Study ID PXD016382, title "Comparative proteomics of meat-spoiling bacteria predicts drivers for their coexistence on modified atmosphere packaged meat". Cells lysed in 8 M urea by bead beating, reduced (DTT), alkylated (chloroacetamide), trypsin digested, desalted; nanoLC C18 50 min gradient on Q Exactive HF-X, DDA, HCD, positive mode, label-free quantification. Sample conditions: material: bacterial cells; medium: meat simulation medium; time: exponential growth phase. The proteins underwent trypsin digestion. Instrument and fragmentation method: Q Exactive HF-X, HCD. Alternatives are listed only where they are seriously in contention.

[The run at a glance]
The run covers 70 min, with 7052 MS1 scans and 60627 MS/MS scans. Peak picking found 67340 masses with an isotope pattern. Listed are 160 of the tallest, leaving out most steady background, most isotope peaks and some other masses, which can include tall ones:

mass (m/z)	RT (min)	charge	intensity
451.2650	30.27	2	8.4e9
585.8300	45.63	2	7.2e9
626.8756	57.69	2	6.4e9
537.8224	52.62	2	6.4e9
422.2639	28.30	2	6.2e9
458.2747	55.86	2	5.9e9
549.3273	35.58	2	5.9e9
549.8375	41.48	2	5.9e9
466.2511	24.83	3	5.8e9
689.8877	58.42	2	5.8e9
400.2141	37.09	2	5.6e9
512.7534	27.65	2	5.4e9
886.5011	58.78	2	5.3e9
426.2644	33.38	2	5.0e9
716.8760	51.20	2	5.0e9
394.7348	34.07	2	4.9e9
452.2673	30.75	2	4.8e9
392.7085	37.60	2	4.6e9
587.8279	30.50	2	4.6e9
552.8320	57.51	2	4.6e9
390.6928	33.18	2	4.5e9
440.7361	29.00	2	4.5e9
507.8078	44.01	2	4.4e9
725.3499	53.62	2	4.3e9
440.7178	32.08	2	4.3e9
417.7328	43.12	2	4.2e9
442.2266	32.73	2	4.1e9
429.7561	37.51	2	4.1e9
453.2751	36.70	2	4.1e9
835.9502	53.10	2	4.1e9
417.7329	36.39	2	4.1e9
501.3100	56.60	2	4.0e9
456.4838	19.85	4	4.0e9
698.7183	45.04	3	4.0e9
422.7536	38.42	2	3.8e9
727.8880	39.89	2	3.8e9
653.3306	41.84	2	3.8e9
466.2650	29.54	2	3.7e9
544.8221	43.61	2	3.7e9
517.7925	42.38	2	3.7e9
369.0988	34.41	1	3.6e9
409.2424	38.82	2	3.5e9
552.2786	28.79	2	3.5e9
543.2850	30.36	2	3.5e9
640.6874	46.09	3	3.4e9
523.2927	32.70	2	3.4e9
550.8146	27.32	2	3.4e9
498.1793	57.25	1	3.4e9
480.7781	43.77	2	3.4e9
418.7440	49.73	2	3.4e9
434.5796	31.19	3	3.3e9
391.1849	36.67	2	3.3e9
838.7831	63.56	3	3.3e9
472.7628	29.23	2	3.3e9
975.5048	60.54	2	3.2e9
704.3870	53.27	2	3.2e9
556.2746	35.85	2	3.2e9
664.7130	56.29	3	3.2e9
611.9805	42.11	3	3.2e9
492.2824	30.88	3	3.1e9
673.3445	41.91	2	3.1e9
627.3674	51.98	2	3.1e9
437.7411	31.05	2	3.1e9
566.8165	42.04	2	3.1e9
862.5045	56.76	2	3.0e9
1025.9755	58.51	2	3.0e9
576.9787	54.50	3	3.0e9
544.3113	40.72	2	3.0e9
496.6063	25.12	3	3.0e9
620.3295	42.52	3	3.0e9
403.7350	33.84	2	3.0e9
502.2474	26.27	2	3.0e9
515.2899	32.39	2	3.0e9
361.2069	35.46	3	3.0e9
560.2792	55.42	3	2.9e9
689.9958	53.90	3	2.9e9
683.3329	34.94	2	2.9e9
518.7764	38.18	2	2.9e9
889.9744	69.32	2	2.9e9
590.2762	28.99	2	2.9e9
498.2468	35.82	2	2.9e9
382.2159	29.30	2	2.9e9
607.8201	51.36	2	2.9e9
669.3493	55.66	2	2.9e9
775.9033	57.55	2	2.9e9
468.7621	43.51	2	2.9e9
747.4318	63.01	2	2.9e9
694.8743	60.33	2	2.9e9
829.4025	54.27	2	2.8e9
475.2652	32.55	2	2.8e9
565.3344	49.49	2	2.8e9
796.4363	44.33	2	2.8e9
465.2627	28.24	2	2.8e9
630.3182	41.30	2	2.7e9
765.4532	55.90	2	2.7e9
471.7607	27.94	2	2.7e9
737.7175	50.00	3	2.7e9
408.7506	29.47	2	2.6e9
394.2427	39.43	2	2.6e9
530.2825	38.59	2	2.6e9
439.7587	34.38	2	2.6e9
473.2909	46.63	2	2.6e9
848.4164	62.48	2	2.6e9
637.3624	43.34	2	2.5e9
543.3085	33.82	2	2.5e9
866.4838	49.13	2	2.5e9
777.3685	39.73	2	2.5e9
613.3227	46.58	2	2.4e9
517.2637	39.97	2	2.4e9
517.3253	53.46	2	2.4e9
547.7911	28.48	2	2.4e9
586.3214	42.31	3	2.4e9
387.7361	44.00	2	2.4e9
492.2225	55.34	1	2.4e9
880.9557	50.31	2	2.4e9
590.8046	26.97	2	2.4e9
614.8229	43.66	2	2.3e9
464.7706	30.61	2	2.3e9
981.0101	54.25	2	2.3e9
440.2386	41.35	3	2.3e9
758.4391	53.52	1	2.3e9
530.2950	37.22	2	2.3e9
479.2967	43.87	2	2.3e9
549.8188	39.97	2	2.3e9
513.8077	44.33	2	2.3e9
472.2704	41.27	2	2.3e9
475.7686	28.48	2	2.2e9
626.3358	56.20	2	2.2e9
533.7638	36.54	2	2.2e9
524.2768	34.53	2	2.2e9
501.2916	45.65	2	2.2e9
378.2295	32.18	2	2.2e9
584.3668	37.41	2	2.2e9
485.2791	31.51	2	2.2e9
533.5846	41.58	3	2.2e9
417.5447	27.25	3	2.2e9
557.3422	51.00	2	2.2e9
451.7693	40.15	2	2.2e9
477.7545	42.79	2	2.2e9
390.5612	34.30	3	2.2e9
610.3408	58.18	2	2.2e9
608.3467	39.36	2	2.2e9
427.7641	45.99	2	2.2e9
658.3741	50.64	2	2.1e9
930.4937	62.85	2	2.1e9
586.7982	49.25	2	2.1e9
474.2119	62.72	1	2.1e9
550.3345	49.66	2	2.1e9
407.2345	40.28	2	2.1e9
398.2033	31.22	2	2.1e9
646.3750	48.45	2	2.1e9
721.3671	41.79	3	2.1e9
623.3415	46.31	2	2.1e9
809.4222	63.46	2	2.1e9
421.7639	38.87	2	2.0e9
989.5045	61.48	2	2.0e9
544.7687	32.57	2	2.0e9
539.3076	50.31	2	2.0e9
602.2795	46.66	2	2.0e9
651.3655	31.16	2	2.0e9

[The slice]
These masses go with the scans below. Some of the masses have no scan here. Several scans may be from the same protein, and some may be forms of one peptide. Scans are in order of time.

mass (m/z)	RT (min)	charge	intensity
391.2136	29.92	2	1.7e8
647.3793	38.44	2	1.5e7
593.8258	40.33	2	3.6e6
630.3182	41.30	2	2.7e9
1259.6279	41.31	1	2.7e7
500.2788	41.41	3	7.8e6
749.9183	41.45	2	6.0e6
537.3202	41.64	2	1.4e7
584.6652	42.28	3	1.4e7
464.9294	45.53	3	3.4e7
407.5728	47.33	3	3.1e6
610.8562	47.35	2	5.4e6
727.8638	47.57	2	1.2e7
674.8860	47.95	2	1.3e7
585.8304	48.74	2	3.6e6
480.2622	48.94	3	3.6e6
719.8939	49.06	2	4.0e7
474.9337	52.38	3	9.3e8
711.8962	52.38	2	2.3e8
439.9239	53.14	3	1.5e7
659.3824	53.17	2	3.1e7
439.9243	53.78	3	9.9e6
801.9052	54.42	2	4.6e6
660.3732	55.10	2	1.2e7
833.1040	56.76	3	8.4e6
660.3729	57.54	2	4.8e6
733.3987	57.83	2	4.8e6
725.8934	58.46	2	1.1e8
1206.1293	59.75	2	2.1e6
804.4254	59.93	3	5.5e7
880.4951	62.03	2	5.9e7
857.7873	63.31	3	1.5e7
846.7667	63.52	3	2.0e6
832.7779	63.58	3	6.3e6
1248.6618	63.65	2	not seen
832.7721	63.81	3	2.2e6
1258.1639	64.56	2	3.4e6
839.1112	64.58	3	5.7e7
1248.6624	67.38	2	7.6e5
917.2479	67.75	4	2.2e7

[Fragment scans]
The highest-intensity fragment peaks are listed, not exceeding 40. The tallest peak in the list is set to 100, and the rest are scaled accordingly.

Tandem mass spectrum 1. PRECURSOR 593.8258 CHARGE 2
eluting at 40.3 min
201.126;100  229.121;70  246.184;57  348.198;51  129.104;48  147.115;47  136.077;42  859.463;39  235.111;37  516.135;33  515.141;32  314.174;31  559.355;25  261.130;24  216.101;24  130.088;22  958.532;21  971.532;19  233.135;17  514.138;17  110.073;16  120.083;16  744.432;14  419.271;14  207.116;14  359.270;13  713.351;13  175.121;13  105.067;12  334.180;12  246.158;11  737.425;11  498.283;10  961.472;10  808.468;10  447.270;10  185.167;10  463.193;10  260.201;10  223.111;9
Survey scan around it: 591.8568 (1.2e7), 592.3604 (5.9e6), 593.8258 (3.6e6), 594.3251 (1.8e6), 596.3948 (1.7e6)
Peak identities: y1 +K 147.115, y2 +V 246.184, y3 +I 359.270, y5 +P(ox)S 559.355, y7 +NA 744.432, y8 +D 859.463, y9 +V 958.532, b2 +DL 229.121, y1-H2O 129.104, y1-NH3 130.088, a2 201.126, internal-P(ox)SI 314.174
Best match: DLVDNAP(ox)SIVK - 75%

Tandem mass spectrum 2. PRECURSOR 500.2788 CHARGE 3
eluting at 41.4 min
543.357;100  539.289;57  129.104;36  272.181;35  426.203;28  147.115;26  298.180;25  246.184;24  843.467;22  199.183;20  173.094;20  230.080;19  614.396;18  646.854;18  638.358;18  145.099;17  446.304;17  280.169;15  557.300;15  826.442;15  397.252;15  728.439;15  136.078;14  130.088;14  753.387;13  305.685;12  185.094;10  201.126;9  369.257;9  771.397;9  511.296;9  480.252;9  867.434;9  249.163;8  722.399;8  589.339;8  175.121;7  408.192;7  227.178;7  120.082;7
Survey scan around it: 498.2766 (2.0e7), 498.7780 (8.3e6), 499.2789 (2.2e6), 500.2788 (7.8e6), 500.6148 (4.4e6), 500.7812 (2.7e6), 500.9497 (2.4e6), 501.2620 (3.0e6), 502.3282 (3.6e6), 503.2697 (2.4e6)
Peak identities: y1 +K 147.115, y2 +V 246.184, y4 +SI 446.304, y5 +P 543.357, y5(2+) 272.181, y6 +A 614.396, y7 +N 728.439, y8 +D 843.467, b5 557.300, b7 +VD 771.397, y1-H2O 129.104, y1-NH3 130.088, y8-NH3 826.442, b4-H2O 426.203, b5-H2O 539.289, b6-H2O 638.358, b7-H2O 753.387, b8-H2O 867.434, a2 173.094, internal-PS 185.094, internal-SI 201.126, internal-DN 230.080, internal-PSI-H2O 280.169, internal-PSI 298.180, internal-PSIV 397.252
Best match: EAKDLVDNAPSIVK - 90%

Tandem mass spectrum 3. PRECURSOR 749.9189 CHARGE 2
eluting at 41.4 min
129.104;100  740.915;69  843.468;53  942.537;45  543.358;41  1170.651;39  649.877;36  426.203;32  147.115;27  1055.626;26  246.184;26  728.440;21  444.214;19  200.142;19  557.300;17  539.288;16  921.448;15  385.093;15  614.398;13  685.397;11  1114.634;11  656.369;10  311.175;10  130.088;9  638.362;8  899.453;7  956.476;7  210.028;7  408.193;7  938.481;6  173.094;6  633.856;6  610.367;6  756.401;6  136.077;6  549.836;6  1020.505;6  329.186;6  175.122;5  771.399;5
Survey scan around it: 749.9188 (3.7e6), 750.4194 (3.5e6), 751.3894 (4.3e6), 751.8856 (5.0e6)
The same neutral mass as scan 2, in a different charge state and at about the same time. Recurring here: that scan's b5, b7, y1, y2, y5, y6, y7 and y8.
Peak identities: y1 +K 147.115, y2 +V 246.184, y5 +PSI 543.358, y6 +A 614.398, y7 +N 728.440, y8 +D 843.468, y9 +V 942.537, y10 +L 1055.626, y11 +D 1170.651, y12(2+) +K 649.877, y13(2+) +A 685.397, b3 +EAK 329.186, b4 +D 444.214, b5 +L 557.300, b6 +V 656.369, b7 +D 771.399, b9 +NA 956.476, y1-H2O 129.104, y1-NH3 130.088, b3-H2O 311.175, b4-H2O 426.203, b5-H2O 539.288, b6-H2O 638.362, a2 173.094, parent-H2O(2+) 740.915, internal-AK 200.142
Best match: EAKDLVDNAPSIVK - 99%

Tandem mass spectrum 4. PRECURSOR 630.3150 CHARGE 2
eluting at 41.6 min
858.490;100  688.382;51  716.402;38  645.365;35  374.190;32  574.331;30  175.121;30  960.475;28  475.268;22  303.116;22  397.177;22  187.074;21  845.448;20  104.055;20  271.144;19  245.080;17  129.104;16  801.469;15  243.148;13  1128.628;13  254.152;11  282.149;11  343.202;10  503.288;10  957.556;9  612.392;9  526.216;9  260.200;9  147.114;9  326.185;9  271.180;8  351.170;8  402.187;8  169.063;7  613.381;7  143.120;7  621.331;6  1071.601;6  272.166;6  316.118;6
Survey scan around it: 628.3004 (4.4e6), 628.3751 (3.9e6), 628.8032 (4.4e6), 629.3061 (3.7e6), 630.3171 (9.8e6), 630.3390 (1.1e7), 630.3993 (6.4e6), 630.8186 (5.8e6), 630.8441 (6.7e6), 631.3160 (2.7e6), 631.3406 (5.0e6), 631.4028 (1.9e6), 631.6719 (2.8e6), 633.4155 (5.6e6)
Peak identities: y1 +K 147.114, y2 +L 260.200, y4 +NE 503.288, y5 +A 574.331, y6 +A 645.365, y7 +A 716.402, y8 +E 845.448, y9 +D 960.475, b2 +EG 187.074, y1-H2O 129.104, b2-H2O 169.063, b3-H2O 282.149, b4-H2O 397.177, b5-H2O 526.216, a3 272.166, internal-DEA 316.118
Best match: EGLDEAAANELK - 99%
Likely also present: MGGGVGINVSNVR (2+, m/z 630.34): y1 175.121, b4 303.116, b5 402.187, y4 475.268, y6 688.382, y7 801.469, y8 858.490, y9 957.556, y11 1071.601, y12 1128.628

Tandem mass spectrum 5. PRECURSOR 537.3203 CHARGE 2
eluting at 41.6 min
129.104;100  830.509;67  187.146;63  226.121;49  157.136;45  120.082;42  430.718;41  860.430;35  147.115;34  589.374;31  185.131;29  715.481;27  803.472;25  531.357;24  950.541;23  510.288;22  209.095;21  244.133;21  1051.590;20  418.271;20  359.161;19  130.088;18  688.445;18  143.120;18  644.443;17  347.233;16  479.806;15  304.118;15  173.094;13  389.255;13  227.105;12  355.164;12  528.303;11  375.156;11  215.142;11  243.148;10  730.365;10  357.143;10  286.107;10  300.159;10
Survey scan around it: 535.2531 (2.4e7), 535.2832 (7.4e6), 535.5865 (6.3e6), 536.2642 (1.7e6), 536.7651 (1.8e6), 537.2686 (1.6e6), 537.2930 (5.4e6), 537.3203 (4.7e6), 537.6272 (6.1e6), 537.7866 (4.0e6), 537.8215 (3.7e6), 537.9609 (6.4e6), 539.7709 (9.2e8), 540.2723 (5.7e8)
Peak identities: y1 +K 147.115, y3 +SL 347.233, y4 +A 418.271, y5 +I 531.357, y6 +I 644.443, y7 +A 715.481, y8 +D 830.509, y9(2+) +K 479.806, b2 +DK 244.133, b3 +D 359.161, y1-H2O 129.104, y1-NH3 130.088, b2-H2O 226.121, b2-NH3 227.105, internal-DAI 300.159
Best match: DKDAIIASLK - 99%

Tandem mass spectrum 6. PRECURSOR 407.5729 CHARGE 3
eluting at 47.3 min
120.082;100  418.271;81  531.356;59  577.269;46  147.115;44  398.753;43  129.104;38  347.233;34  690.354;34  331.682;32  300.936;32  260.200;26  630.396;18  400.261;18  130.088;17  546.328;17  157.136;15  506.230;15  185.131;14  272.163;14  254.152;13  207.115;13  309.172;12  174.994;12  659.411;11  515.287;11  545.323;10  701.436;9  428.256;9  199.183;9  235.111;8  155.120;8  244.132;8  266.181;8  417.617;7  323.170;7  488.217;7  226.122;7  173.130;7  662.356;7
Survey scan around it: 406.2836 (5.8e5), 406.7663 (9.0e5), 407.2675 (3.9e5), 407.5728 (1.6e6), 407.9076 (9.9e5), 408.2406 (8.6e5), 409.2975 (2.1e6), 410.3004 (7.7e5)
Against scan 5, the neutral mass is about 147.07 Da heavier. Recurring here: scan 5's y1, y3, y4 and y5. Shifted by that mass: scan 5's b3 to 506.230 (b4 here).
Peak identities: y1 +K 147.115, y2 +L 260.200, y3 +S 347.233, y4 +A 418.271, y5 +I 531.356, y5(2+) 266.181, b4 506.230, b5 +A 577.269, b6 +I 690.354, y1-H2O 129.104, y1-NH3 130.088, y4-H2O 400.261, b4-H2O 488.217, a2 235.111, a6 662.356, internal-AI-CO 157.136, internal-AI 185.131, internal-DK 244.132, internal-IAS-H2O 254.152, internal-IAS 272.163, internal-KDAI 428.256, imm F 120.082
Best match: FDKDAIIASLK - 99%

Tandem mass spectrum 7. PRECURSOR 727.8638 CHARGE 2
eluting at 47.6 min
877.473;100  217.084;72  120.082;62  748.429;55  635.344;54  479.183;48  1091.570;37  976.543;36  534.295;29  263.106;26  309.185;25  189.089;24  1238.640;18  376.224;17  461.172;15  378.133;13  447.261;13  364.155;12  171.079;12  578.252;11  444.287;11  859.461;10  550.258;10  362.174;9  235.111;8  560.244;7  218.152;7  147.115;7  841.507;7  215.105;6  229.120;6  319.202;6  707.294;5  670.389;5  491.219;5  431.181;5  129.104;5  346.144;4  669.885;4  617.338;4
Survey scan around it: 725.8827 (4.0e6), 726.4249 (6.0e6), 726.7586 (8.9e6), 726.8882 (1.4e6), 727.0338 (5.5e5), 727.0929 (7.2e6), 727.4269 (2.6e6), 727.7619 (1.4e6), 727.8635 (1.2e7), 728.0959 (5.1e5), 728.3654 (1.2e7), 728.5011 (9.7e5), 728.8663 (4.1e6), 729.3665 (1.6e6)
Peak identities: y1 +K 147.115, y2 +A 218.152, y3 +T 319.202, y4 +G 376.224, y5 +A 447.261, y6 +S 534.295, y7 +T 635.344, y8 +L 748.429, y9 +E 877.473, y10 +V 976.543, y11 +D 1091.570, y12 +F 1238.640, b2 +TD 217.084, b3 +F 364.155, b4 +D 479.183, b5 +V 578.252, b6 +E 707.294, y1-H2O 129.104, y7-H2O 617.338, y9-H2O 859.461, b3-H2O 346.144, b4-H2O 461.172, b5-H2O 560.244, a2 189.089, a5 550.258, internal-DV 215.105, internal-VE 229.120, internal-DF-CO 235.111, internal-DF 263.106, internal-FDV 362.174, internal-DFD 378.133, internal-FDVE 491.219, imm F 120.082
Best match: TDFDVELTSAGTAK - 99%

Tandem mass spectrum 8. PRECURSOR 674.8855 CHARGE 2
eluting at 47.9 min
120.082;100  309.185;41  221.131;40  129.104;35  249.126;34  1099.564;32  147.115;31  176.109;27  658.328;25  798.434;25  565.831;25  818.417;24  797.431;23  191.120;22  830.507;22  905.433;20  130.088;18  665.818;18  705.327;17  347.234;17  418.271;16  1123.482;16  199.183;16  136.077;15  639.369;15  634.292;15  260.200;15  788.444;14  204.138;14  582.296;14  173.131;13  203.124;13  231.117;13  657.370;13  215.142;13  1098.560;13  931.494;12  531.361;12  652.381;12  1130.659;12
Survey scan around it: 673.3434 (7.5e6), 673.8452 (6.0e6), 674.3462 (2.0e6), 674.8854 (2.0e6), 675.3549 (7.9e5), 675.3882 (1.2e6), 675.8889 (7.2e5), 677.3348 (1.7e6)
Against scan 6, the neutral mass is about 128.06 Da heavier. Recurring here: scan 6's y1, y2, y3, y4 and y5. Shifted by that mass: that scan's b4 to 634.292 (b5 here), b5 to 705.327 (b6 here), b6 to 818.417 (b7 here).
Peak identities: y1 +K 147.115, y2 +L 260.200, y3 +S 347.234, y4 +A 418.271, y5 +I 531.361, y8 +DAI 830.507, y10 +DK(cam) 1130.659, y10(2+) 565.831, y11(2+) +F 639.369, b5 634.292, b6 +A 705.327, b7 +I 818.417, b8 +I 931.494, y1-H2O 129.104, y1-NH3 130.088, a2 191.120, imm F 120.082
Best match: AFDK(cam)DAIIASLK - 55%; else AFD(cam)KDAIIASLK - 20%
The fragments leave the site open.

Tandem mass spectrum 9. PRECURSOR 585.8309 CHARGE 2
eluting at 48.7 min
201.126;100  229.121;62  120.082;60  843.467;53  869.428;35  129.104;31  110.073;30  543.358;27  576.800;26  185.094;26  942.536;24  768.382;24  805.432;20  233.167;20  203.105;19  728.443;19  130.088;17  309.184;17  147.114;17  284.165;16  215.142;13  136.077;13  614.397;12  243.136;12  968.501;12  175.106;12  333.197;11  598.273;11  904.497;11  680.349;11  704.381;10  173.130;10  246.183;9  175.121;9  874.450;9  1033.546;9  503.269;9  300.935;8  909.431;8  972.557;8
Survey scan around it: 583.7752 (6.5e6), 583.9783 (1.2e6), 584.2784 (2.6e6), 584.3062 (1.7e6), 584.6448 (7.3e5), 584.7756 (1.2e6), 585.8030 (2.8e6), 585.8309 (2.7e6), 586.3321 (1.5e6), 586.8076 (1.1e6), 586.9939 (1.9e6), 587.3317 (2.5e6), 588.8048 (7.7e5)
Relative to scan 2, the neutral mass is about 328.17 Da lighter. The peaks in common include that scan's y1, y2, y5, y6, y7 and y8.
Peak identities: y1 +K 147.114, y2 +V 246.183, y5 +PSI 543.358, y6 +A 614.397, y7 +N 728.443, y8 +D 843.467, y9 +V 942.536, b2 +DL 229.121, y1-H2O 129.104, y1-NH3 130.088, a2 201.126, internal-PS 185.094
Best match: DLVDNAPSIVK - 99%

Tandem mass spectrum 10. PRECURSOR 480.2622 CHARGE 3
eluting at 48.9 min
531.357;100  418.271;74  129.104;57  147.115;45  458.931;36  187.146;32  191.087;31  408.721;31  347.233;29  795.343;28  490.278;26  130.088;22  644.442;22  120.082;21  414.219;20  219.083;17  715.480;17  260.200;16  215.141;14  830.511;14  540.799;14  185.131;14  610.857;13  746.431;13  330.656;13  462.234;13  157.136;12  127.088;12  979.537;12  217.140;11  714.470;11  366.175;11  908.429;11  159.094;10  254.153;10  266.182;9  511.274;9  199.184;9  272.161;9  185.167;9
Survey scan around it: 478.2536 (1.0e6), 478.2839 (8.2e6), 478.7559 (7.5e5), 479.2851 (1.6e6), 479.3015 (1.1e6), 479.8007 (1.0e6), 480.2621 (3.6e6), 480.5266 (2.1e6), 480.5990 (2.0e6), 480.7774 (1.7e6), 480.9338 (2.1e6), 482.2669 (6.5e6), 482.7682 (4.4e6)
Against scan 6, this peptide measures about 218.07 Da heavier. Shared peaks include scan 6's y1, y2, y3, y4, y5 and y5(2+). Moved by the same mass: that scan's b5 to 795.343 (b7 here), b6 to 908.429 (b8 here).
Peak identities: y1 +K 147.115, y2 +L 260.200, y3 +S 347.233, y4 +A 418.271, y5 +I 531.357, y5(2+) 266.182, y6 +I 644.442, y7 +A 715.480, y8 +D 830.511, y11(2+) +FDK 610.857, b2 +M(ox)A 219.083, b7 795.343, b8 +I 908.429, y1-H2O 129.104, y1-NH3 130.088, a2 191.087, parent-CH4SO(3+) 458.931, internal-AI-CO 157.136, internal-AI 185.131, imm F 120.082
Best match: M(ox)AFDKDAIIASLK - 90%

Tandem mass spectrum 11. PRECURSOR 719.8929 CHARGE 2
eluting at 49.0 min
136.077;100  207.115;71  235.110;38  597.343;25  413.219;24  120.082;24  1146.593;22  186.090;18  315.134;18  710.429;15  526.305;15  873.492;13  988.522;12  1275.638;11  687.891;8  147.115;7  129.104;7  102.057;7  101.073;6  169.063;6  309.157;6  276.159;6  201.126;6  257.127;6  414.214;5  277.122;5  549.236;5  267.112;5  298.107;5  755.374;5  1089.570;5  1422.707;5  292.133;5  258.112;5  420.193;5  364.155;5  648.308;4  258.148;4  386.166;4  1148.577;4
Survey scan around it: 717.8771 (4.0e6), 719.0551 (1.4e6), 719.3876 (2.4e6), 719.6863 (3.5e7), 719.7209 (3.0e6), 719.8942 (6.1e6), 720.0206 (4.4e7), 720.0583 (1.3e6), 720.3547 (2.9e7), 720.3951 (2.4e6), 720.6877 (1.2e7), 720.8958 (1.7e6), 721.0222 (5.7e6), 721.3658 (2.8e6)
Peak identities: y1 +K 147.115, y1-H2O 129.104, b12-NH3 1275.638, imm F 120.082
Best match: M(ox)AFDKDAIIASLK - 60%

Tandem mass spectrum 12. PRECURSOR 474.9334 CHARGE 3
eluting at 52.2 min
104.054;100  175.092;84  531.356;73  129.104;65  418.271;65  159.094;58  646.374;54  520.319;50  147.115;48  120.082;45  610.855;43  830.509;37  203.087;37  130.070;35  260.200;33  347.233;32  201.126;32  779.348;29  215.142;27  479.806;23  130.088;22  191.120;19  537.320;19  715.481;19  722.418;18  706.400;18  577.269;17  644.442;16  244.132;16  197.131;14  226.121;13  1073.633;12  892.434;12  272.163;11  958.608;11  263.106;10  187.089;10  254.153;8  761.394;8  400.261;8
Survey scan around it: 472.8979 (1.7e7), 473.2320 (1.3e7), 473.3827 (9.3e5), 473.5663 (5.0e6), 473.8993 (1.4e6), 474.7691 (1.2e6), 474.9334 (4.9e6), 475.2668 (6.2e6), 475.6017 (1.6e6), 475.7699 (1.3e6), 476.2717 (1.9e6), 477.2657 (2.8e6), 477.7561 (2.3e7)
Relative to scan 10, the neutral mass is about 15.99 Da lighter. Shared peaks include that scan's y2, y3, y4, y5, y6, y7, y8 and y11(2+). Shifted by that mass: scan 10's b7 to 779.348, b8 to 892.434.
Peak identities: y1 +K 147.115, y2 +L 260.200, y3 +S 347.233, y4 +A 418.271, y5 +I 531.356, y6 +I 644.442, y7 +A 715.481, y8 +D 830.509, y9 +K 958.608, y9(2+) 479.806, y10 +D 1073.633, y10(2+) 537.320, y11(2+) +F 610.855, y12(2+) +A 646.374, b2 +MA 203.087, b7 779.348, b8 +I 892.434, y1-H2O 129.104, y1-NH3 130.088, y4-H2O 400.261, y4-NH3(2+) 201.126, a2 175.092, internal-DK 244.132, internal-IAS-H2O 254.153, internal-FD 263.106, internal-IAS 272.163, imm M 104.054, imm F 120.082
Best match: MAFDKDAIIASLK - 99%

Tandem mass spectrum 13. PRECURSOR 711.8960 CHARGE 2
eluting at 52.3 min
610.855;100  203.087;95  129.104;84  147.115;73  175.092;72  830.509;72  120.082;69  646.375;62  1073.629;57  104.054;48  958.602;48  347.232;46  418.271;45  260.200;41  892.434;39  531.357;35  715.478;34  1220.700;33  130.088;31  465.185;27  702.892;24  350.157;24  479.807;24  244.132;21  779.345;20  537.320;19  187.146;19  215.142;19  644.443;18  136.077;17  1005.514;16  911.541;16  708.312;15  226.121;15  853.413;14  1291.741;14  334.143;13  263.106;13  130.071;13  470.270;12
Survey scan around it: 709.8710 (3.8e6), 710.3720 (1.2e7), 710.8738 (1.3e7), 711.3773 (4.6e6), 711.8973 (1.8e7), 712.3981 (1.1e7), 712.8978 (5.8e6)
Same neutral mass as scan 12, in a different charge state and at about the same time. Recurring here: scan 12's y7, y8, y9, y9(2+), y10, y10(2+), y11(2+) and y12(2+).
Peak identities: y1 +K 147.115, y2 +L 260.200, y3 +S 347.232, y4 +A 418.271, y5 +I 531.357, y6 +I 644.443, y7 +A 715.478, y8 +D 830.509, y9 +K 958.602, y9(2+) 479.807, y10 +D 1073.629, y10(2+) 537.320, y11 +F 1220.700, y11(2+) 610.855, y12 +A 1291.741, y12(2+) 646.375, b2 +MA 203.087, b3 +F 350.157, b4 +D 465.185, b6 +KD 708.312, b7 +A 779.345, b8 +I 892.434, b9 +I 1005.514, y1-H2O 129.104, y1-NH3 130.088, a2 175.092, parent-H2O(2+) 702.892, internal-DK 244.132, internal-FD 263.106, internal-AFD 334.143, imm M 104.054, imm F 120.082
Best match: MAFDKDAIIASLK - 99%

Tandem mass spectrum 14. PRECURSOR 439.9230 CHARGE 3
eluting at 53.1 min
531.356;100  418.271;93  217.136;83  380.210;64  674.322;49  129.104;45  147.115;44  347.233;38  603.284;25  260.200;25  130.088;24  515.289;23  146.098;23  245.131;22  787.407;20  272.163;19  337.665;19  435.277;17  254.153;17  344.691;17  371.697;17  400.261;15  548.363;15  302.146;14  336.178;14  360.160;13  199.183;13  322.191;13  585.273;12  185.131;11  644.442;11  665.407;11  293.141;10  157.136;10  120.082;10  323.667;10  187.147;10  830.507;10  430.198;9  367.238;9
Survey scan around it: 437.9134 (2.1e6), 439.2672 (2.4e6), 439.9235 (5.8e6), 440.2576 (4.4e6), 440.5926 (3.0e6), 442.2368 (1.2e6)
Relative to scan 6, this peptide measures about 97.05 Da heavier. The peaks in common include scan 6's y1, y2, y3, y4 and y5. Moved by the same mass: scan 6's b4 to 603.284 (b5 here), b5 to 674.322 (b6 here), b6 to 787.407 (b7 here).
Peak identities: y1 +K 147.115, y2 +L 260.200, y3 +S 347.233, y4 +A 418.271, y5 +I 531.356, y6 +I 644.442, y8 +DA 830.507, b2 +(+26)-AF 245.131, b3 +D 360.160, b5 +KD 603.284, b5(2+) 302.146, b6 +A 674.322, b6(2+) 337.665, b7 +I 787.407, y1-H2O 129.104, y1-NH3 130.088, y4-H2O 400.261, b5-H2O 585.273, b5-H2O(2+) 293.141, a2 217.136, internal-AI-CO 157.136, internal-AI 185.131, internal-IAS-H2O 254.153, internal-IAS 272.163, internal-DKDA 430.198, imm F 120.082
Best match: (+26)-AFDKDAIIASLK - 85%

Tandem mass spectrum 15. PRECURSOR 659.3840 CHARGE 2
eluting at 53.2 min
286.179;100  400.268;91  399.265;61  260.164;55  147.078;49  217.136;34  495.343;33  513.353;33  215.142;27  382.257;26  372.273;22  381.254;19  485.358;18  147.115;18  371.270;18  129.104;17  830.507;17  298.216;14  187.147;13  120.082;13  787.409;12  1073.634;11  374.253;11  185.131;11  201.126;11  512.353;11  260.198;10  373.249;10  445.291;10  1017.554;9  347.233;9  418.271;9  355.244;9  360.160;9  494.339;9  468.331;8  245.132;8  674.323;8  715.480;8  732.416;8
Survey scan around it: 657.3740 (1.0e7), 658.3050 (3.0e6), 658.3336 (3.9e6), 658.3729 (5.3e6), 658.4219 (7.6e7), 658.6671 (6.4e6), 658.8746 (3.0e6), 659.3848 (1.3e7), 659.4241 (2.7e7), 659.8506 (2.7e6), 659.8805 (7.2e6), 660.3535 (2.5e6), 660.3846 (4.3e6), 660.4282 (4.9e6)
Same neutral mass as scan 14, in a different charge state and at about the same time. The peaks in common include that scan's b3, b6, b7, y1, y2, y3, y4 and y8.
Peak identities: y1 +K 147.115, y2 +L 260.198, y3 +S 347.233, y4 +A 418.271, y7 +AII 715.480, y8 +D 830.507, y10 +DK 1073.634, b2 +(+26)-AF 245.132, b3 +D 360.160, b6 +KDA 674.323, b7 +I 787.409, y1-H2O 129.104, a2 217.136, imm F 120.082
Best match: (+26)-AFDKDAIIASLK - 85%

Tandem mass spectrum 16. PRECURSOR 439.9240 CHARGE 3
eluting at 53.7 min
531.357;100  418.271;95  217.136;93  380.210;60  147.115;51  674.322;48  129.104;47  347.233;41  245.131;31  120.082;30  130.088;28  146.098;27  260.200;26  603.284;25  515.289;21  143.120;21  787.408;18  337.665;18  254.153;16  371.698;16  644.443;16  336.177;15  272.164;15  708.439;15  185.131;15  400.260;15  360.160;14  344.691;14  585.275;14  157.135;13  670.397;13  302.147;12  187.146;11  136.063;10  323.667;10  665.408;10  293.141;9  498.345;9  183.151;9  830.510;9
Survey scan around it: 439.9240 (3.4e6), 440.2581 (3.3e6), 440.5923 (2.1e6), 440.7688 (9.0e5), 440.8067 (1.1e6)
The same precursor as scan 14. Recurring here: scan 14's b7, y1, y2, y3, y4, y5, y6 and y8.
Peak identities: y1 +K 147.115, y2 +L 260.200, y3 +S 347.233, y4 +A 418.271, y5 +I 531.357, y6 +I 644.443, y8 +DA 830.510, b2 +(+26)-AF 245.131, b3 +D 360.160, b5 +KD 603.284, b5(2+) 302.147, b6 +A 674.322, b6(2+) 337.665, b7 +I 787.408, y1-H2O 129.104, y1-NH3 130.088, y4-H2O 400.260, b5-H2O 585.275, b5-H2O(2+) 293.141, a2 217.136, internal-AI-CO 157.135, internal-AI 185.131, internal-IAS-H2O 254.153, internal-IAS 272.164, imm F 120.082
Best match: (+26)-AFDKDAIIASLK - 90%

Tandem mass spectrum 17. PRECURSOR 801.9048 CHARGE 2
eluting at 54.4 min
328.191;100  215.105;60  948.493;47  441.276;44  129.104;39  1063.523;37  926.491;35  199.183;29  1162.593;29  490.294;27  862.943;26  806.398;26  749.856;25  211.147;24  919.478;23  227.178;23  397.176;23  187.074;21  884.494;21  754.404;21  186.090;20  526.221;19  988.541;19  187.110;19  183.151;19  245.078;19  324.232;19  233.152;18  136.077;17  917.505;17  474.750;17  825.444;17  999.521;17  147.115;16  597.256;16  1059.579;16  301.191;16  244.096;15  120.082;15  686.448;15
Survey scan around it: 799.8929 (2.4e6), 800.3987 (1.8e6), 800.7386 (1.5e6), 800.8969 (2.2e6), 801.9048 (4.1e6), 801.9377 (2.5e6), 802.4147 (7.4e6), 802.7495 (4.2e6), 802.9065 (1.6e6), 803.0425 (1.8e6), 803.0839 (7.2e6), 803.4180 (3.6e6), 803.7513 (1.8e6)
Compared with scan 4, this peptide measures about 343.18 Da heavier. Recurring here: scan 4's b2. Moved by the same mass: scan 4's y1 to 490.294 (y4 here), y5 to 917.505 (y8 here), y6 to 988.541 (y9 here), y7 to 1059.579 (y10 here).
Peak identities: y2 +TL 233.152, y4 +KE 490.294, y8 917.505, y9 +A 988.541, y10 +A 1059.579, b2 +EG 187.074, b4-H2O 397.176, b5-H2O 526.221, b6-H2O 597.256
Best match: EGLDEAAANELKETL - 90%

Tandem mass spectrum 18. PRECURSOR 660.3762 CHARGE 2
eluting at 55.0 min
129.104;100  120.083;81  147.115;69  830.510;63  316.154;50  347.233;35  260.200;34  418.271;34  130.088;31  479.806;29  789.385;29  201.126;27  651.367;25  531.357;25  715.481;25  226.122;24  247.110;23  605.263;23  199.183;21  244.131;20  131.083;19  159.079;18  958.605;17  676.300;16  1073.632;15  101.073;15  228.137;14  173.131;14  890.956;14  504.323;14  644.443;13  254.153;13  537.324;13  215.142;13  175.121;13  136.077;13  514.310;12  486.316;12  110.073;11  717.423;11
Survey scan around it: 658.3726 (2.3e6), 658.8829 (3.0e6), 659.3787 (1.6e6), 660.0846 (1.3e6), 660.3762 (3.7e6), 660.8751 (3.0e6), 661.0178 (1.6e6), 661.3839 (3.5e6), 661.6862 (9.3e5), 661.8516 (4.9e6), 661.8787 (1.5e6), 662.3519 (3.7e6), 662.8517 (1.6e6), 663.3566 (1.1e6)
Compared with scan 15, this peptide measures about 1.98 Da heavier. Recurring here: that scan's y1, y2, y3, y4, y7, y8 and y10. Moved by the same mass: scan 15's b2 to 247.110, b6 to 676.300, b7 to 789.385.
Peak identities: y1 +K 147.115, y2 +L 260.200, y3 +S 347.233, y4 +A 418.271, y5 +I 531.357, y6 +I 644.443, y7 +A 715.481, y8 +D 830.510, y9 +K 958.605, y9(2+) 479.806, y10 +D 1073.632, y10(2+) 537.324, b2 +(fo)-AF 247.110, b5 +DKD 605.263, b6 +A 676.300, b7 +I 789.385, y1-H2O 129.104, y1-NH3 130.088, parent-H2O(2+) 651.367, internal-AS-CO 131.083, internal-AS 159.079, internal-SL-CO 173.131, internal-SL 201.126, internal-DK 244.131, imm F 120.083
Best match: (fo)-AFDKDAIIASLK - 85%

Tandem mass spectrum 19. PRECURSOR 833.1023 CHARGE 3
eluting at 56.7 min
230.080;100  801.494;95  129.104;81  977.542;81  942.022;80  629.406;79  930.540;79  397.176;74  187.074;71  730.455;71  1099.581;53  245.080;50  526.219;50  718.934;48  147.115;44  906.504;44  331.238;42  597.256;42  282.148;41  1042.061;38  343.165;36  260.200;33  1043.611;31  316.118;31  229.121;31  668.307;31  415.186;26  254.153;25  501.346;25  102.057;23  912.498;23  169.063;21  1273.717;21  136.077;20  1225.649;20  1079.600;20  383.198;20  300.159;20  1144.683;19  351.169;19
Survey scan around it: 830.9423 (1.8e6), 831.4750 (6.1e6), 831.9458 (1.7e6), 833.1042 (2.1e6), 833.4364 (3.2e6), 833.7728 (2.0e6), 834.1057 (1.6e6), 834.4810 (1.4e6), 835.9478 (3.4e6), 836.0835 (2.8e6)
Relative to scan 4, the neutral mass is about 1237.67 Da heavier. The peaks in common include scan 4's b2, y1 and y2.
Peak identities: y1 +K 147.115, y2 +L 260.200, y3 +A 331.238, y5 +AV 501.346, y7 +GA 629.406, y8 +T 730.455, y9 +A 801.494, y10 +E 930.540, y13 +ETL 1273.717, y18(2+) 906.504, y19(2+) +A 942.022, y20(2+) +A 977.542, y21(2+) +E 1042.061, y22(2+) +D 1099.581, b2 +EG 187.074, b3 +L 300.159, b4 +D 415.186, y1-H2O 129.104, b2-H2O 169.063, b3-H2O 282.148, b4-H2O 397.176, b5-H2O 526.219, b6-H2O 597.256, a1 102.057, internal-LD 229.121, internal-DE 245.080, internal-DEA 316.118, internal-EAAA 343.165
Best match: EGLDEAAAN(-nh3)ELKETLEATGAAVALK - 70%

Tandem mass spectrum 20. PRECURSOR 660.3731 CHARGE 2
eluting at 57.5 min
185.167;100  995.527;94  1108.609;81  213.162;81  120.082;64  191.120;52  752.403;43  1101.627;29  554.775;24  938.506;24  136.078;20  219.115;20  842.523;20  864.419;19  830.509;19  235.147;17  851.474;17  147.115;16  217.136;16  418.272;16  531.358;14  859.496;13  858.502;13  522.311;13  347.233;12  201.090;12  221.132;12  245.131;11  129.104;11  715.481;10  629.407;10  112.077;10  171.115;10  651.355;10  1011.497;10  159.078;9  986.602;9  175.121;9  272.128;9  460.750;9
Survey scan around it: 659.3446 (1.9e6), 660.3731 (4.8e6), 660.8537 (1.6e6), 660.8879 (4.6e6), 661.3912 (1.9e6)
Same precursor as scan 18, but 2 min later. A modification may sit on another residue here, which would move the fragments between the two sites. Recurring here: scan 18's y1, y3, y4, y5, y7 and y8.
Peak identities: y1 +K 147.115, y3 +SL 347.233, y4 +A 418.272, y5 +I 531.358, y7 +AI 715.481, y8 +D 830.509, y9 +K(fo) 986.602, y10 +D 1101.627, b2 +AF 219.115, y1-H2O 129.104, a2 191.120, imm F 120.082
Best match: AFDK(fo)DAIIASLK - 90%

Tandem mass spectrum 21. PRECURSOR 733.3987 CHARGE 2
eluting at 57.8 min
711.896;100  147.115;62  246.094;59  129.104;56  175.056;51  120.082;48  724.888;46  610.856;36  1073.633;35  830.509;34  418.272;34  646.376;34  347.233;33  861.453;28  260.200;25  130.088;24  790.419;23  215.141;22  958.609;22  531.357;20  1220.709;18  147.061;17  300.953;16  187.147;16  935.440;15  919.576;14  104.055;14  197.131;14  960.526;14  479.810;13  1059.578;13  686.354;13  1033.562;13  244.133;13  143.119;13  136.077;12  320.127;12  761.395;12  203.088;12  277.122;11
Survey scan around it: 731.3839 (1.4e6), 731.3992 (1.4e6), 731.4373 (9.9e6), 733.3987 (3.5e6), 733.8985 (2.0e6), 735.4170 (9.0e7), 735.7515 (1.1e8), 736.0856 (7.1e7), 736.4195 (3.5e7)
Relative to scan 12, the neutral mass is about 43.00 Da heavier. Recurring here: that scan's y4, y5, y8, y9, y9(2+), y10, y11(2+) and y12(2+). Moved by the same mass: scan 12's b2 to 246.094, b8 to 935.440.
Peak identities: y1 +K 147.115, y2 +L 260.200, y3 +S 347.233, y4 +A 418.272, y5 +I 531.357, y8 +DAI 830.509, y9 +K 958.609, y9(2+) 479.810, y10 +D 1073.633, y11 +F 1220.709, y11(2+) 610.856, y12(2+) +A 646.376, b1 +(carb)-M 175.056, b2 +A 246.094, b8 935.440, y1-H2O 129.104, y1-NH3 130.088, a1 147.061, parent-NH3(2+) 724.888, internal-DK 244.133, imm M 104.055, imm F 120.082
Best match: (carb)-MAFDKDAIIASLK - 90%

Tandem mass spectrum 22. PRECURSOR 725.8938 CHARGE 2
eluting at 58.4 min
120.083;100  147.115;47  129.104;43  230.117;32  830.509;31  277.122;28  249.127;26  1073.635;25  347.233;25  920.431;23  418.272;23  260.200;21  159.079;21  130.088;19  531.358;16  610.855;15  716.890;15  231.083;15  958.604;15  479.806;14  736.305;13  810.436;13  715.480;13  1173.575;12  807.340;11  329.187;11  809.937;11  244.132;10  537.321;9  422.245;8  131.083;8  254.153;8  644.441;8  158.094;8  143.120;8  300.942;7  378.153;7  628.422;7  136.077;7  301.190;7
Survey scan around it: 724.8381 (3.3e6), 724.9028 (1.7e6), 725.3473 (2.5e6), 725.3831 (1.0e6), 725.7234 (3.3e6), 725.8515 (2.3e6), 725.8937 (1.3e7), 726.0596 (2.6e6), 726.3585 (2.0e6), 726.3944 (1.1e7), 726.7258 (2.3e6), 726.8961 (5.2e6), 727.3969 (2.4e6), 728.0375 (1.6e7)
Compared with scan 12, this peptide measures about 27.99 Da heavier. The peaks in common include that scan's y6, y7, y8, y9, y9(2+), y10, y10(2+) and y11(2+). Moved by the same mass: that scan's b2 to 231.083, b7 to 807.340, b8 to 920.431.
Peak identities: y1 +K 147.115, y2 +L 260.200, y3 +S 347.233, y4 +A 418.272, y5 +I 531.358, y6 +I 644.441, y7 +A 715.480, y8 +D 830.509, y9 +K 958.604, y9(2+) 479.806, y10 +D 1073.635, y10(2+) 537.321, y11(2+) +F 610.855, b2 +(fo)-MA 231.083, b3 +F 378.153, b6 +DKD 736.305, b7 +A 807.340, b8 +I 920.431, y1-H2O 129.104, y1-NH3 130.088, b11-H2O 1173.575, parent-H2O(2+) 716.890, internal-AS-CO 131.083, internal-AS 159.079, internal-DK 244.132, imm F 120.083
Best match: (fo)-MAFDKDAIIASLK - 90%

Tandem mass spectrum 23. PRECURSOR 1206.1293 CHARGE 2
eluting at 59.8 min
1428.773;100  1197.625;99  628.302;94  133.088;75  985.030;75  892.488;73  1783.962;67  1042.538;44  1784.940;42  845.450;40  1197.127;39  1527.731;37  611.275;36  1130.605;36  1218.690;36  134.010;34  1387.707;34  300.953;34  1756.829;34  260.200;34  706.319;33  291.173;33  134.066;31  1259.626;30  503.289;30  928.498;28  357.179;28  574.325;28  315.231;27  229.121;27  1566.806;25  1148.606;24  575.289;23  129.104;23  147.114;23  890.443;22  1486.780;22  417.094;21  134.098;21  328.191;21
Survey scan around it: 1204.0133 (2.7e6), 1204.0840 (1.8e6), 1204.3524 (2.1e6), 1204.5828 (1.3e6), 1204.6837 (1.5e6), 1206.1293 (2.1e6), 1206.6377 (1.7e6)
Against scan 4, this peptide measures about 1151.63 Da heavier. Shared peaks include that scan's y1, y2, y4, y5 and y8.
Peak identities: y1 +K 147.114, y2 +L 260.200, y4 +NE 503.289, y5 +A 574.325, y8 +EAA 845.450, y12 1259.626, y13 +K 1387.707, y14 +V 1486.780, y17 +PSI 1783.962, y17(2+) 892.488, y19(2+) +NA 985.030, y20(2+) +D 1042.538, y22(2+) +LV 1148.606, b2 +DL 229.121, b3 +V 328.191, b6 +DNA 628.302, b15 1566.806, y1-H2O 129.104, b6-NH3 611.275, parent-H2O(2+) 1197.127, parent-NH3(2+) 1197.625, internal-NEL 357.179
Best match: DLVDNAPSIVKEGLDEAAANELK - 99%

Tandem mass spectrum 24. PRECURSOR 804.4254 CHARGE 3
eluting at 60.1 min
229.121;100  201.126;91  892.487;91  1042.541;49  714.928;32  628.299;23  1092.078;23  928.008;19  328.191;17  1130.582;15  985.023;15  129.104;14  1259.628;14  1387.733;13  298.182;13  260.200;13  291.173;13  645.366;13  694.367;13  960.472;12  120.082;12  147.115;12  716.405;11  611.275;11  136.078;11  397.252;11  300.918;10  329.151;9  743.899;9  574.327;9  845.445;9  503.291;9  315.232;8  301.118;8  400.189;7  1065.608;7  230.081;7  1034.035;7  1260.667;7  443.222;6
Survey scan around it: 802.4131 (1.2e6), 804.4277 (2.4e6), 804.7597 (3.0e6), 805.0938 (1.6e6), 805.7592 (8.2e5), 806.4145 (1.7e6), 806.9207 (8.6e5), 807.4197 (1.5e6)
Same neutral mass as scan 23, at another charge and at about the same time. The peaks in common include scan 23's y4, y5, y8, y12, y13, y17(2+), y19(2+) and y20(2+).
Peak identities: y1 +K 147.115, y2 +L 260.200, y4 +NE 503.291, y5 +A 574.327, y6 +A 645.366, y7 +A 716.405, y8 +E 845.445, y9 +D 960.472, y11 +GL 1130.582, y12 +E 1259.628, y13 +K 1387.733, y13(2+) 694.367, y14(2+) +V 743.899, y17(2+) +PSI 892.487, y18(2+) +A 928.008, y19(2+) +N 985.023, y20(2+) +D 1042.541, y21(2+) +V 1092.078, b2 +DL 229.121, b3 +V 328.191, b4 +D 443.222, b6 +NA 628.299, y1-H2O 129.104, y20-NH3(2+) 1034.035, b6-NH3 611.275, a2 201.126, internal-DN 230.081, internal-PSI 298.182, internal-DNA 301.118, internal-VDN 329.151, internal-PSIV 397.252, internal-VDNA 400.189
Best match: DLVDNAPSIVKEGLDEAAANELK - 99%

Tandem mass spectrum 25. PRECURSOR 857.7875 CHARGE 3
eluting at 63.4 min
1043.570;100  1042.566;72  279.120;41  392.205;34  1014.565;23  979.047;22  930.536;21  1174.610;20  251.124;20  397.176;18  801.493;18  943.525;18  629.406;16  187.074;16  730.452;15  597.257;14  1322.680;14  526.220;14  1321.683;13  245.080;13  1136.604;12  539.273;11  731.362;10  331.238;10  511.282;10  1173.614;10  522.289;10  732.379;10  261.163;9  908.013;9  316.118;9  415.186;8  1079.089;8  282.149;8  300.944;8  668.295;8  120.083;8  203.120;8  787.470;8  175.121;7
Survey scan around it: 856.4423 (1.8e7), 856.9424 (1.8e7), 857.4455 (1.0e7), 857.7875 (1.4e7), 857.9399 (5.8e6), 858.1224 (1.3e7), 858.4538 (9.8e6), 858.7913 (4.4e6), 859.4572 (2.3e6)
Peak identities: y3 +ALK 331.238, y7 629.406, y8 +T 730.452, y9 +A 801.493, y10 +E 930.536, y17(2+) 908.013, y18(2+) +A 943.525, y19(2+) +A 979.047, y20(2+) +A 1014.565, y21(2+) +E 1079.089, y22(2+) +D 1136.604, b2 +EG 187.074, b4 +LD 415.186, b3-H2O 282.149, b4-H2O 397.176, b5-H2O 526.220, b6-H2O 597.257, b7-H2O 668.295, internal-DEA 316.118
Best match: EGLDEAAANELK(cam)ETLEATGAAVALK - 40%; else EGLDEAAANE(cam)LKETLEATGAAVALK - 15%; else EGLDEAAANELKE(cam)TLEATGAAVALK - 15%
The fragments leave the site open.

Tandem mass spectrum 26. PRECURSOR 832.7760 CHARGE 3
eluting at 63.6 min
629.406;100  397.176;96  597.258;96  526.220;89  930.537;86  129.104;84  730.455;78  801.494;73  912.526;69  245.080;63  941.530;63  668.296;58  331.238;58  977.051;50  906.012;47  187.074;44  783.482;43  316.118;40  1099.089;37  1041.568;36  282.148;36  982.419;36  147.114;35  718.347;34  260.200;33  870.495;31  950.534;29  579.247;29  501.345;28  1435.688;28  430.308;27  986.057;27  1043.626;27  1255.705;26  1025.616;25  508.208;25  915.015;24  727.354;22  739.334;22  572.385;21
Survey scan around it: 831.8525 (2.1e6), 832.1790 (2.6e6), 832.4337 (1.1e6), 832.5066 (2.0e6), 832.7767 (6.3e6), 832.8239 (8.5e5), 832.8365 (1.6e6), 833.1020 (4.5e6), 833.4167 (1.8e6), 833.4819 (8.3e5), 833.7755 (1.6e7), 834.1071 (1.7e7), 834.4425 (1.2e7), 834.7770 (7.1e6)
Peak identities: no ion series assigned
Best match: no peptide assigned

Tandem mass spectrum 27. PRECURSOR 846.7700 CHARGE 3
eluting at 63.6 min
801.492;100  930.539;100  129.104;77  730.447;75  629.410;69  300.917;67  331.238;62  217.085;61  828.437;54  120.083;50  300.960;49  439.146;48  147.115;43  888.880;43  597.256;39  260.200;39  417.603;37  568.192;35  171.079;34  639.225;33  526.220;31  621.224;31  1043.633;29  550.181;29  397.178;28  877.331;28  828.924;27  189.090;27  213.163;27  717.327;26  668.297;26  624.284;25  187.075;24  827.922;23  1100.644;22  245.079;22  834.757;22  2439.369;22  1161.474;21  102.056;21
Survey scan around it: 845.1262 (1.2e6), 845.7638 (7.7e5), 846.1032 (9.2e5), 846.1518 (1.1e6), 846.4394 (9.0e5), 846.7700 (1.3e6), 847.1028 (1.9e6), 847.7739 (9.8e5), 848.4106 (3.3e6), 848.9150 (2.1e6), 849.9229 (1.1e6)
Peak identities: y1 +K 147.115, y2 +L 260.200, y3 +A 331.238, y7 629.410, y8 +T 730.447, y9 +A 801.492, y10 +E 930.539, y11 +L 1043.633, b4 439.146, b5 +E 568.192, b6 +A 639.225, y1-H2O 129.104, b5-H2O 550.181, b6-H2O 621.224, b9-H2O 877.331, b12-H2O(2+) 624.284, internal-DE-CO 217.085, internal-DE 245.079, imm E 102.056
Best match: EGLDEAAANELKETLEATGAAVALK + an aluminium ion in place of three protons (+23.958 Da) (site open) - 40%

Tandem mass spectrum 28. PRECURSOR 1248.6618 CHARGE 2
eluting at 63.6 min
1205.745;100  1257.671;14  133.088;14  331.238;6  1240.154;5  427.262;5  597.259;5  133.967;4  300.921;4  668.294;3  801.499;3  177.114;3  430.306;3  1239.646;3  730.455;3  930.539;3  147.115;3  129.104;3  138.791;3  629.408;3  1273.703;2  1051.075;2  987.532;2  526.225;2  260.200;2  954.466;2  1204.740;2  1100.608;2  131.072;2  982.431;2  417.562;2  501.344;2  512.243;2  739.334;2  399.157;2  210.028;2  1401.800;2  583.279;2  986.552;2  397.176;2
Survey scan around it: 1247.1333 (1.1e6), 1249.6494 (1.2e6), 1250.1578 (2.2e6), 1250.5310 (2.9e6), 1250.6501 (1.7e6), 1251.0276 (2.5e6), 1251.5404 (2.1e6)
Peak identities: y1 +K 147.115, y2 +L 260.200, y3 +A 331.238, y4 +V 430.306, y5 +A 501.344, y7 +GA 629.408, y8 +T 730.455, y9 +A 801.499, y10 +E 930.539, y13 +ETL 1273.703, y14 +K 1401.800, b10 982.431, y1-H2O 129.104, b4-H2O 397.176, b5-H2O 526.225, b6-H2O 597.259, b7-H2O 668.294, b8-H2O 739.334, b19-NH3(2+) 954.466, parent-H2O(2+) 1239.646, parent-NH3(2+) 1240.154
Best match: EGLDEAAANE(-h2o)LKETLEATGAAVALK - 20%; else EGLD(-h2o)EAAANELKETLEATGAAVALK - 20%; else EGLDE(-h2o)AAANELKETLEATGAAVALK - 20%; else E(-h2o)GLDEAAANELKETLEATGAAVALK - 20%
The fragments leave the site open.

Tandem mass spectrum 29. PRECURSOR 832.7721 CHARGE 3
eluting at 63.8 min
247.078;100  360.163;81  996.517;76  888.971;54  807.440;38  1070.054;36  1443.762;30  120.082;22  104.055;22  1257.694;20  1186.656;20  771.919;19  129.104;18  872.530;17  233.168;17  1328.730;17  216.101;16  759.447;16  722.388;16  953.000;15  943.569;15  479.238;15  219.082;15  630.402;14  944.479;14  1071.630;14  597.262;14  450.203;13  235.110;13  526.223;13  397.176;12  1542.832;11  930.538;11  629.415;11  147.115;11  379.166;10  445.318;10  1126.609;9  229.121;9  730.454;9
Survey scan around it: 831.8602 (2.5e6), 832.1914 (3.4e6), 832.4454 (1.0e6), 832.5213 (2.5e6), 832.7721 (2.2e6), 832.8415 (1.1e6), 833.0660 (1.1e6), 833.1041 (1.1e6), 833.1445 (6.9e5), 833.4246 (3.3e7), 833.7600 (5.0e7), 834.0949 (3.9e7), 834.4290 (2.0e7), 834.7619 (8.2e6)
Peak identities: y1 +K 147.115, y8 730.454, y10 +EA 930.538, b4 397.176, b5 +E 526.223, b6 +A 597.262, y1-H2O 129.104, b4-H2O 379.166
Best match: EGLD(-h2o)EAAANELKETLEATGAAVALK - 10%; else E(-h2o)GLDEAAANELKETLEATGAAVALK - 10%; else EGLDEAAANELKET(-h2o)LEATGAAVALK - 10%
The fragments leave the site open.

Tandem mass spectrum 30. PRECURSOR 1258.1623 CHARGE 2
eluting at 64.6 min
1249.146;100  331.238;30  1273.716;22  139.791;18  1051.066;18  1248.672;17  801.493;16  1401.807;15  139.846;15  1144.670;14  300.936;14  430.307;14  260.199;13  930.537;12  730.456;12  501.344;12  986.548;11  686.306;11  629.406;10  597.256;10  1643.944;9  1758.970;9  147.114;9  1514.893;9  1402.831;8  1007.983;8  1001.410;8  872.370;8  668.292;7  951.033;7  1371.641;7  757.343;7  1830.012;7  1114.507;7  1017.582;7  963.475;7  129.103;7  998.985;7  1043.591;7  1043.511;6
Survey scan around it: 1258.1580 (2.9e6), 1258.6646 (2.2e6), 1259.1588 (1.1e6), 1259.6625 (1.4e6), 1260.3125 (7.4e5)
Against scan 4, the neutral mass is about 1255.69 Da heavier. The peaks in common include scan 4's y1 and y2. Moved by the same mass: that scan's y4 to 1758.970 (y17 here), y5 to 1830.012 (y18 here).
Peak identities: y1 +K 147.114, y2 +L 260.199, y3 +A 331.238, y4 +V 430.307, y5 +A 501.344, y7 +GA 629.406, y8 +T 730.456, y9 +A 801.493, y10 +E 930.537, y12 +TL 1144.670, y13 +E 1273.716, y14 +K 1401.807, y15 +L 1514.893, y16 +E 1643.944, y17 +N(deam) 1758.970, y18 +A 1830.012, y19(2+) +A 951.033, y20(2+) +A 986.548, y21(2+) +E 1051.066, b7 686.306, b8 +A 757.343, b9 +N(deam) 872.370, b10 +E 1001.410, b11 +L 1114.507, b13 +KE 1371.641, b20(2+) 1007.983, b21(2+) +A 1043.511, y1-H2O 129.103, b6-H2O 597.256, b7-H2O 668.292, b19-H2O(2+) 963.475, b20-H2O(2+) 998.985, parent-H2O(2+) 1249.146
Best match: EGLDEAAAN(deam)ELKETLEATGAAVALK - 99%

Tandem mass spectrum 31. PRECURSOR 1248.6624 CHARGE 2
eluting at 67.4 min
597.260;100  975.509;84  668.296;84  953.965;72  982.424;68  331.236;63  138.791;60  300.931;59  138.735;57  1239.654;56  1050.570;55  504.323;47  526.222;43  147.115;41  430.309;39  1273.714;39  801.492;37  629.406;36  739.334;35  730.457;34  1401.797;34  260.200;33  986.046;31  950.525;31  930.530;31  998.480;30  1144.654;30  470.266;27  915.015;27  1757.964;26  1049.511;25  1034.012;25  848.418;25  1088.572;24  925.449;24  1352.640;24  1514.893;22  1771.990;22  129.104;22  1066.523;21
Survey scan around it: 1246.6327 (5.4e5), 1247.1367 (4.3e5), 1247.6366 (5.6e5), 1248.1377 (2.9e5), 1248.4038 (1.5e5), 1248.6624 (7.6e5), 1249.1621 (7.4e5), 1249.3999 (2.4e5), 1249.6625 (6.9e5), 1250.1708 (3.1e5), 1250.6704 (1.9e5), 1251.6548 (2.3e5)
Peak identities: y1 +K 147.115, y2 +L 260.200, y3 +A 331.236, y4 +V 430.309, y7 +GAA 629.406, y8 +T 730.457, y9 +A 801.492, y10 +E 930.530, y12 +TL 1144.654, y13 +E 1273.714, y14 +K 1401.797, y15 +L 1514.893, y17 +NE 1757.964, y18(2+) +A 915.015, y19(2+) +A 950.525, y20(2+) +A 986.046, y21(2+) +E 1050.570, b5 526.222, b6 +A 597.260, b7 +A 668.296, b8 +A 739.334, b10 +NE 982.424, b13 +LKE 1352.640, b16(2+) +TLE 848.418, b20(2+) 998.480, b21(2+) +A 1034.012, y1-H2O 129.104, b18-H2O(2+) 925.449, b19-H2O(2+) 953.965, parent-H2O(2+) 1239.654
Best match: EGLD(-h2o)EAAANELKETLEATGAAVALK - 45%; else E(-h2o)GLDEAAANELKETLEATGAAVALK - 40%
The fragments leave the site open.

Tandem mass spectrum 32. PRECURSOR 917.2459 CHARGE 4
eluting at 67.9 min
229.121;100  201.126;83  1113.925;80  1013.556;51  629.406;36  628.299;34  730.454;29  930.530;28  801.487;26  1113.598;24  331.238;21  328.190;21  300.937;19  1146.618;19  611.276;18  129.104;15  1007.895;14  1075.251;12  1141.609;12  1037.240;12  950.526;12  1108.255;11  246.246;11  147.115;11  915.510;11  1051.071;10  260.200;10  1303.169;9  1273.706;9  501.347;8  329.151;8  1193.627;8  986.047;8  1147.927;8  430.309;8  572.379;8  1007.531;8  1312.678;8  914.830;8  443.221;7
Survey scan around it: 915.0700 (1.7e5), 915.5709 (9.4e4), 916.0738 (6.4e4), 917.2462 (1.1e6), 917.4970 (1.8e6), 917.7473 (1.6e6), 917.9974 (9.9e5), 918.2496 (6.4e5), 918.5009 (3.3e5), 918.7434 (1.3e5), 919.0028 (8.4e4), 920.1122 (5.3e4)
Against scan 24, this peptide measures about 1254.70 Da heavier. Shared peaks include that scan's b2, b3, b4, b6, y1 and y2.
Peak identities: y1 +K 147.115, y2 +L 260.200, y3 +A 331.238, y4 +V 430.309, y5 +A 501.347, y6 +A 572.379, y7 +G 629.406, y8 +T 730.454, y9 +A 801.487, y10 +E 930.530, y13 +ETL 1273.706, y19(2+) 950.526, y20(2+) +A 986.047, y30(3+) 1013.556, y31(3+) +A 1037.240, y32(3+) +N 1075.251, y33(3+) +D 1113.598, y34(3+) +V 1146.618, b2 +DL 229.121, b3 +V 328.190, b4 +D 443.221, b6 +NA 628.299, y1-H2O 129.104, b6-NH3 611.276, b10-NH3 1007.531, b25-H2O(2+) 1303.169, a2 201.126, internal-VDN 329.151, y33(3+)+i 1113.925
Best match: DLVDNAPSIVKEGLDEAAANELKETLEATGAAVALK - 99%

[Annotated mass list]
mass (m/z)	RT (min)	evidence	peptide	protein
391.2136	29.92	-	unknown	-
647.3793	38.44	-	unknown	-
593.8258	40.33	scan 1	DLVDNAP(ox)SIVK (uncertain)	rplL, if the peptide is right
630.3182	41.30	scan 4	EGLDEAAANELK	rplL
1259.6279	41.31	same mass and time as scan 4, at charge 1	EGLDEAAANELK	rplL
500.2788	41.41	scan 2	EAKDLVDNAPSIVK	rplL
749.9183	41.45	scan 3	EAKDLVDNAPSIVK	rplL
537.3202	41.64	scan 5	DKDAIIASLK	rplL
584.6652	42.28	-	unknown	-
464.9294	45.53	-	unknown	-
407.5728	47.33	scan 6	FDKDAIIASLK	rplL
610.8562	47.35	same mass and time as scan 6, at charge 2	FDKDAIIASLK	rplL
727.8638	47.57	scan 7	TDFDVELTSAGTAK	rplL
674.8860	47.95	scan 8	AFDK(cam)DAIIASLK (uncertain)	rplL, if the peptide is right
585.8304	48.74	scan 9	DLVDNAPSIVK	rplL
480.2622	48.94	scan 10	M(ox)AFDKDAIIASLK	rplL
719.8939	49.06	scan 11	M(ox)AFDKDAIIASLK (uncertain)	rplL, if the peptide is right
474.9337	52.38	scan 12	MAFDKDAIIASLK	rplL
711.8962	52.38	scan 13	MAFDKDAIIASLK	rplL
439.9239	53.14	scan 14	(+26)-AFDKDAIIASLK	rplL
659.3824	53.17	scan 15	(+26)-AFDKDAIIASLK	rplL
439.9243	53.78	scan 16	(+26)-AFDKDAIIASLK	rplL
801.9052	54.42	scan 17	EGLDEAAANELKETL	rplL
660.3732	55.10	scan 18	(fo)-AFDKDAIIASLK	rplL
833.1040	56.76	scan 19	EGLDEAAAN(-nh3)ELKETLEATGAAVALK (uncertain)	rplL, if the peptide is right
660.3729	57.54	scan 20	AFDK(fo)DAIIASLK	rplL
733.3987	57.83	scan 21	(carb)-MAFDKDAIIASLK	rplL
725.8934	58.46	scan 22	(fo)-MAFDKDAIIASLK	rplL
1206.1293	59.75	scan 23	DLVDNAPSIVKEGLDEAAANELK	rplL
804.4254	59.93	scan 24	DLVDNAPSIVKEGLDEAAANELK	rplL
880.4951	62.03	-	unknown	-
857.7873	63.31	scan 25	EGLDEAAANELK(cam)ETLEATGAAVALK (only a guess)	rplL, if the peptide is right
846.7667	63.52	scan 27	EGLDEAAANELKETLEATGAAVALK plus an aluminium ion in place of three protons (+23.958 Da), site not determined (only a guess)	rplL, if the peptide is right
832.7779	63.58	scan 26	unknown	-
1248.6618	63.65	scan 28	EGLDEAAANE(-h2o)LKETLEATGAAVALK (site uncertain)	rplL
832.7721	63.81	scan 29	EGLD(-h2o)EAAANELKETLEATGAAVALK (only a guess)	rplL, if the peptide is right
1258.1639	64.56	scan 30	EGLDEAAAN(deam)ELKETLEATGAAVALK	rplL
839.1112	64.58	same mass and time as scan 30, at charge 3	EGLDEAAAN(deam)ELKETLEATGAAVALK	rplL
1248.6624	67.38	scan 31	EGLD(-h2o)EAAANELKETLEATGAAVALK (site uncertain)	rplL
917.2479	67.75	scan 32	DLVDNAPSIVKEGLDEAAANELKETLEATGAAVALK	rplL

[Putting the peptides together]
- Scans 2, 3, 4, 5, 6, 7, 9, 10, 12, 13, 14, 15, 16, 17, 18, 20, 21, 22, 23, 24, 28, 30, 31 and 32: 12 peptides of Large ribosomal subunit protein bL12 (rplL, A0AB35G103). These scans cover residues 1-13, 53-66 and 83-121 of its 121 residues. Scans 1, 8, 11, 19, 25, 27 and 29 may belong here too.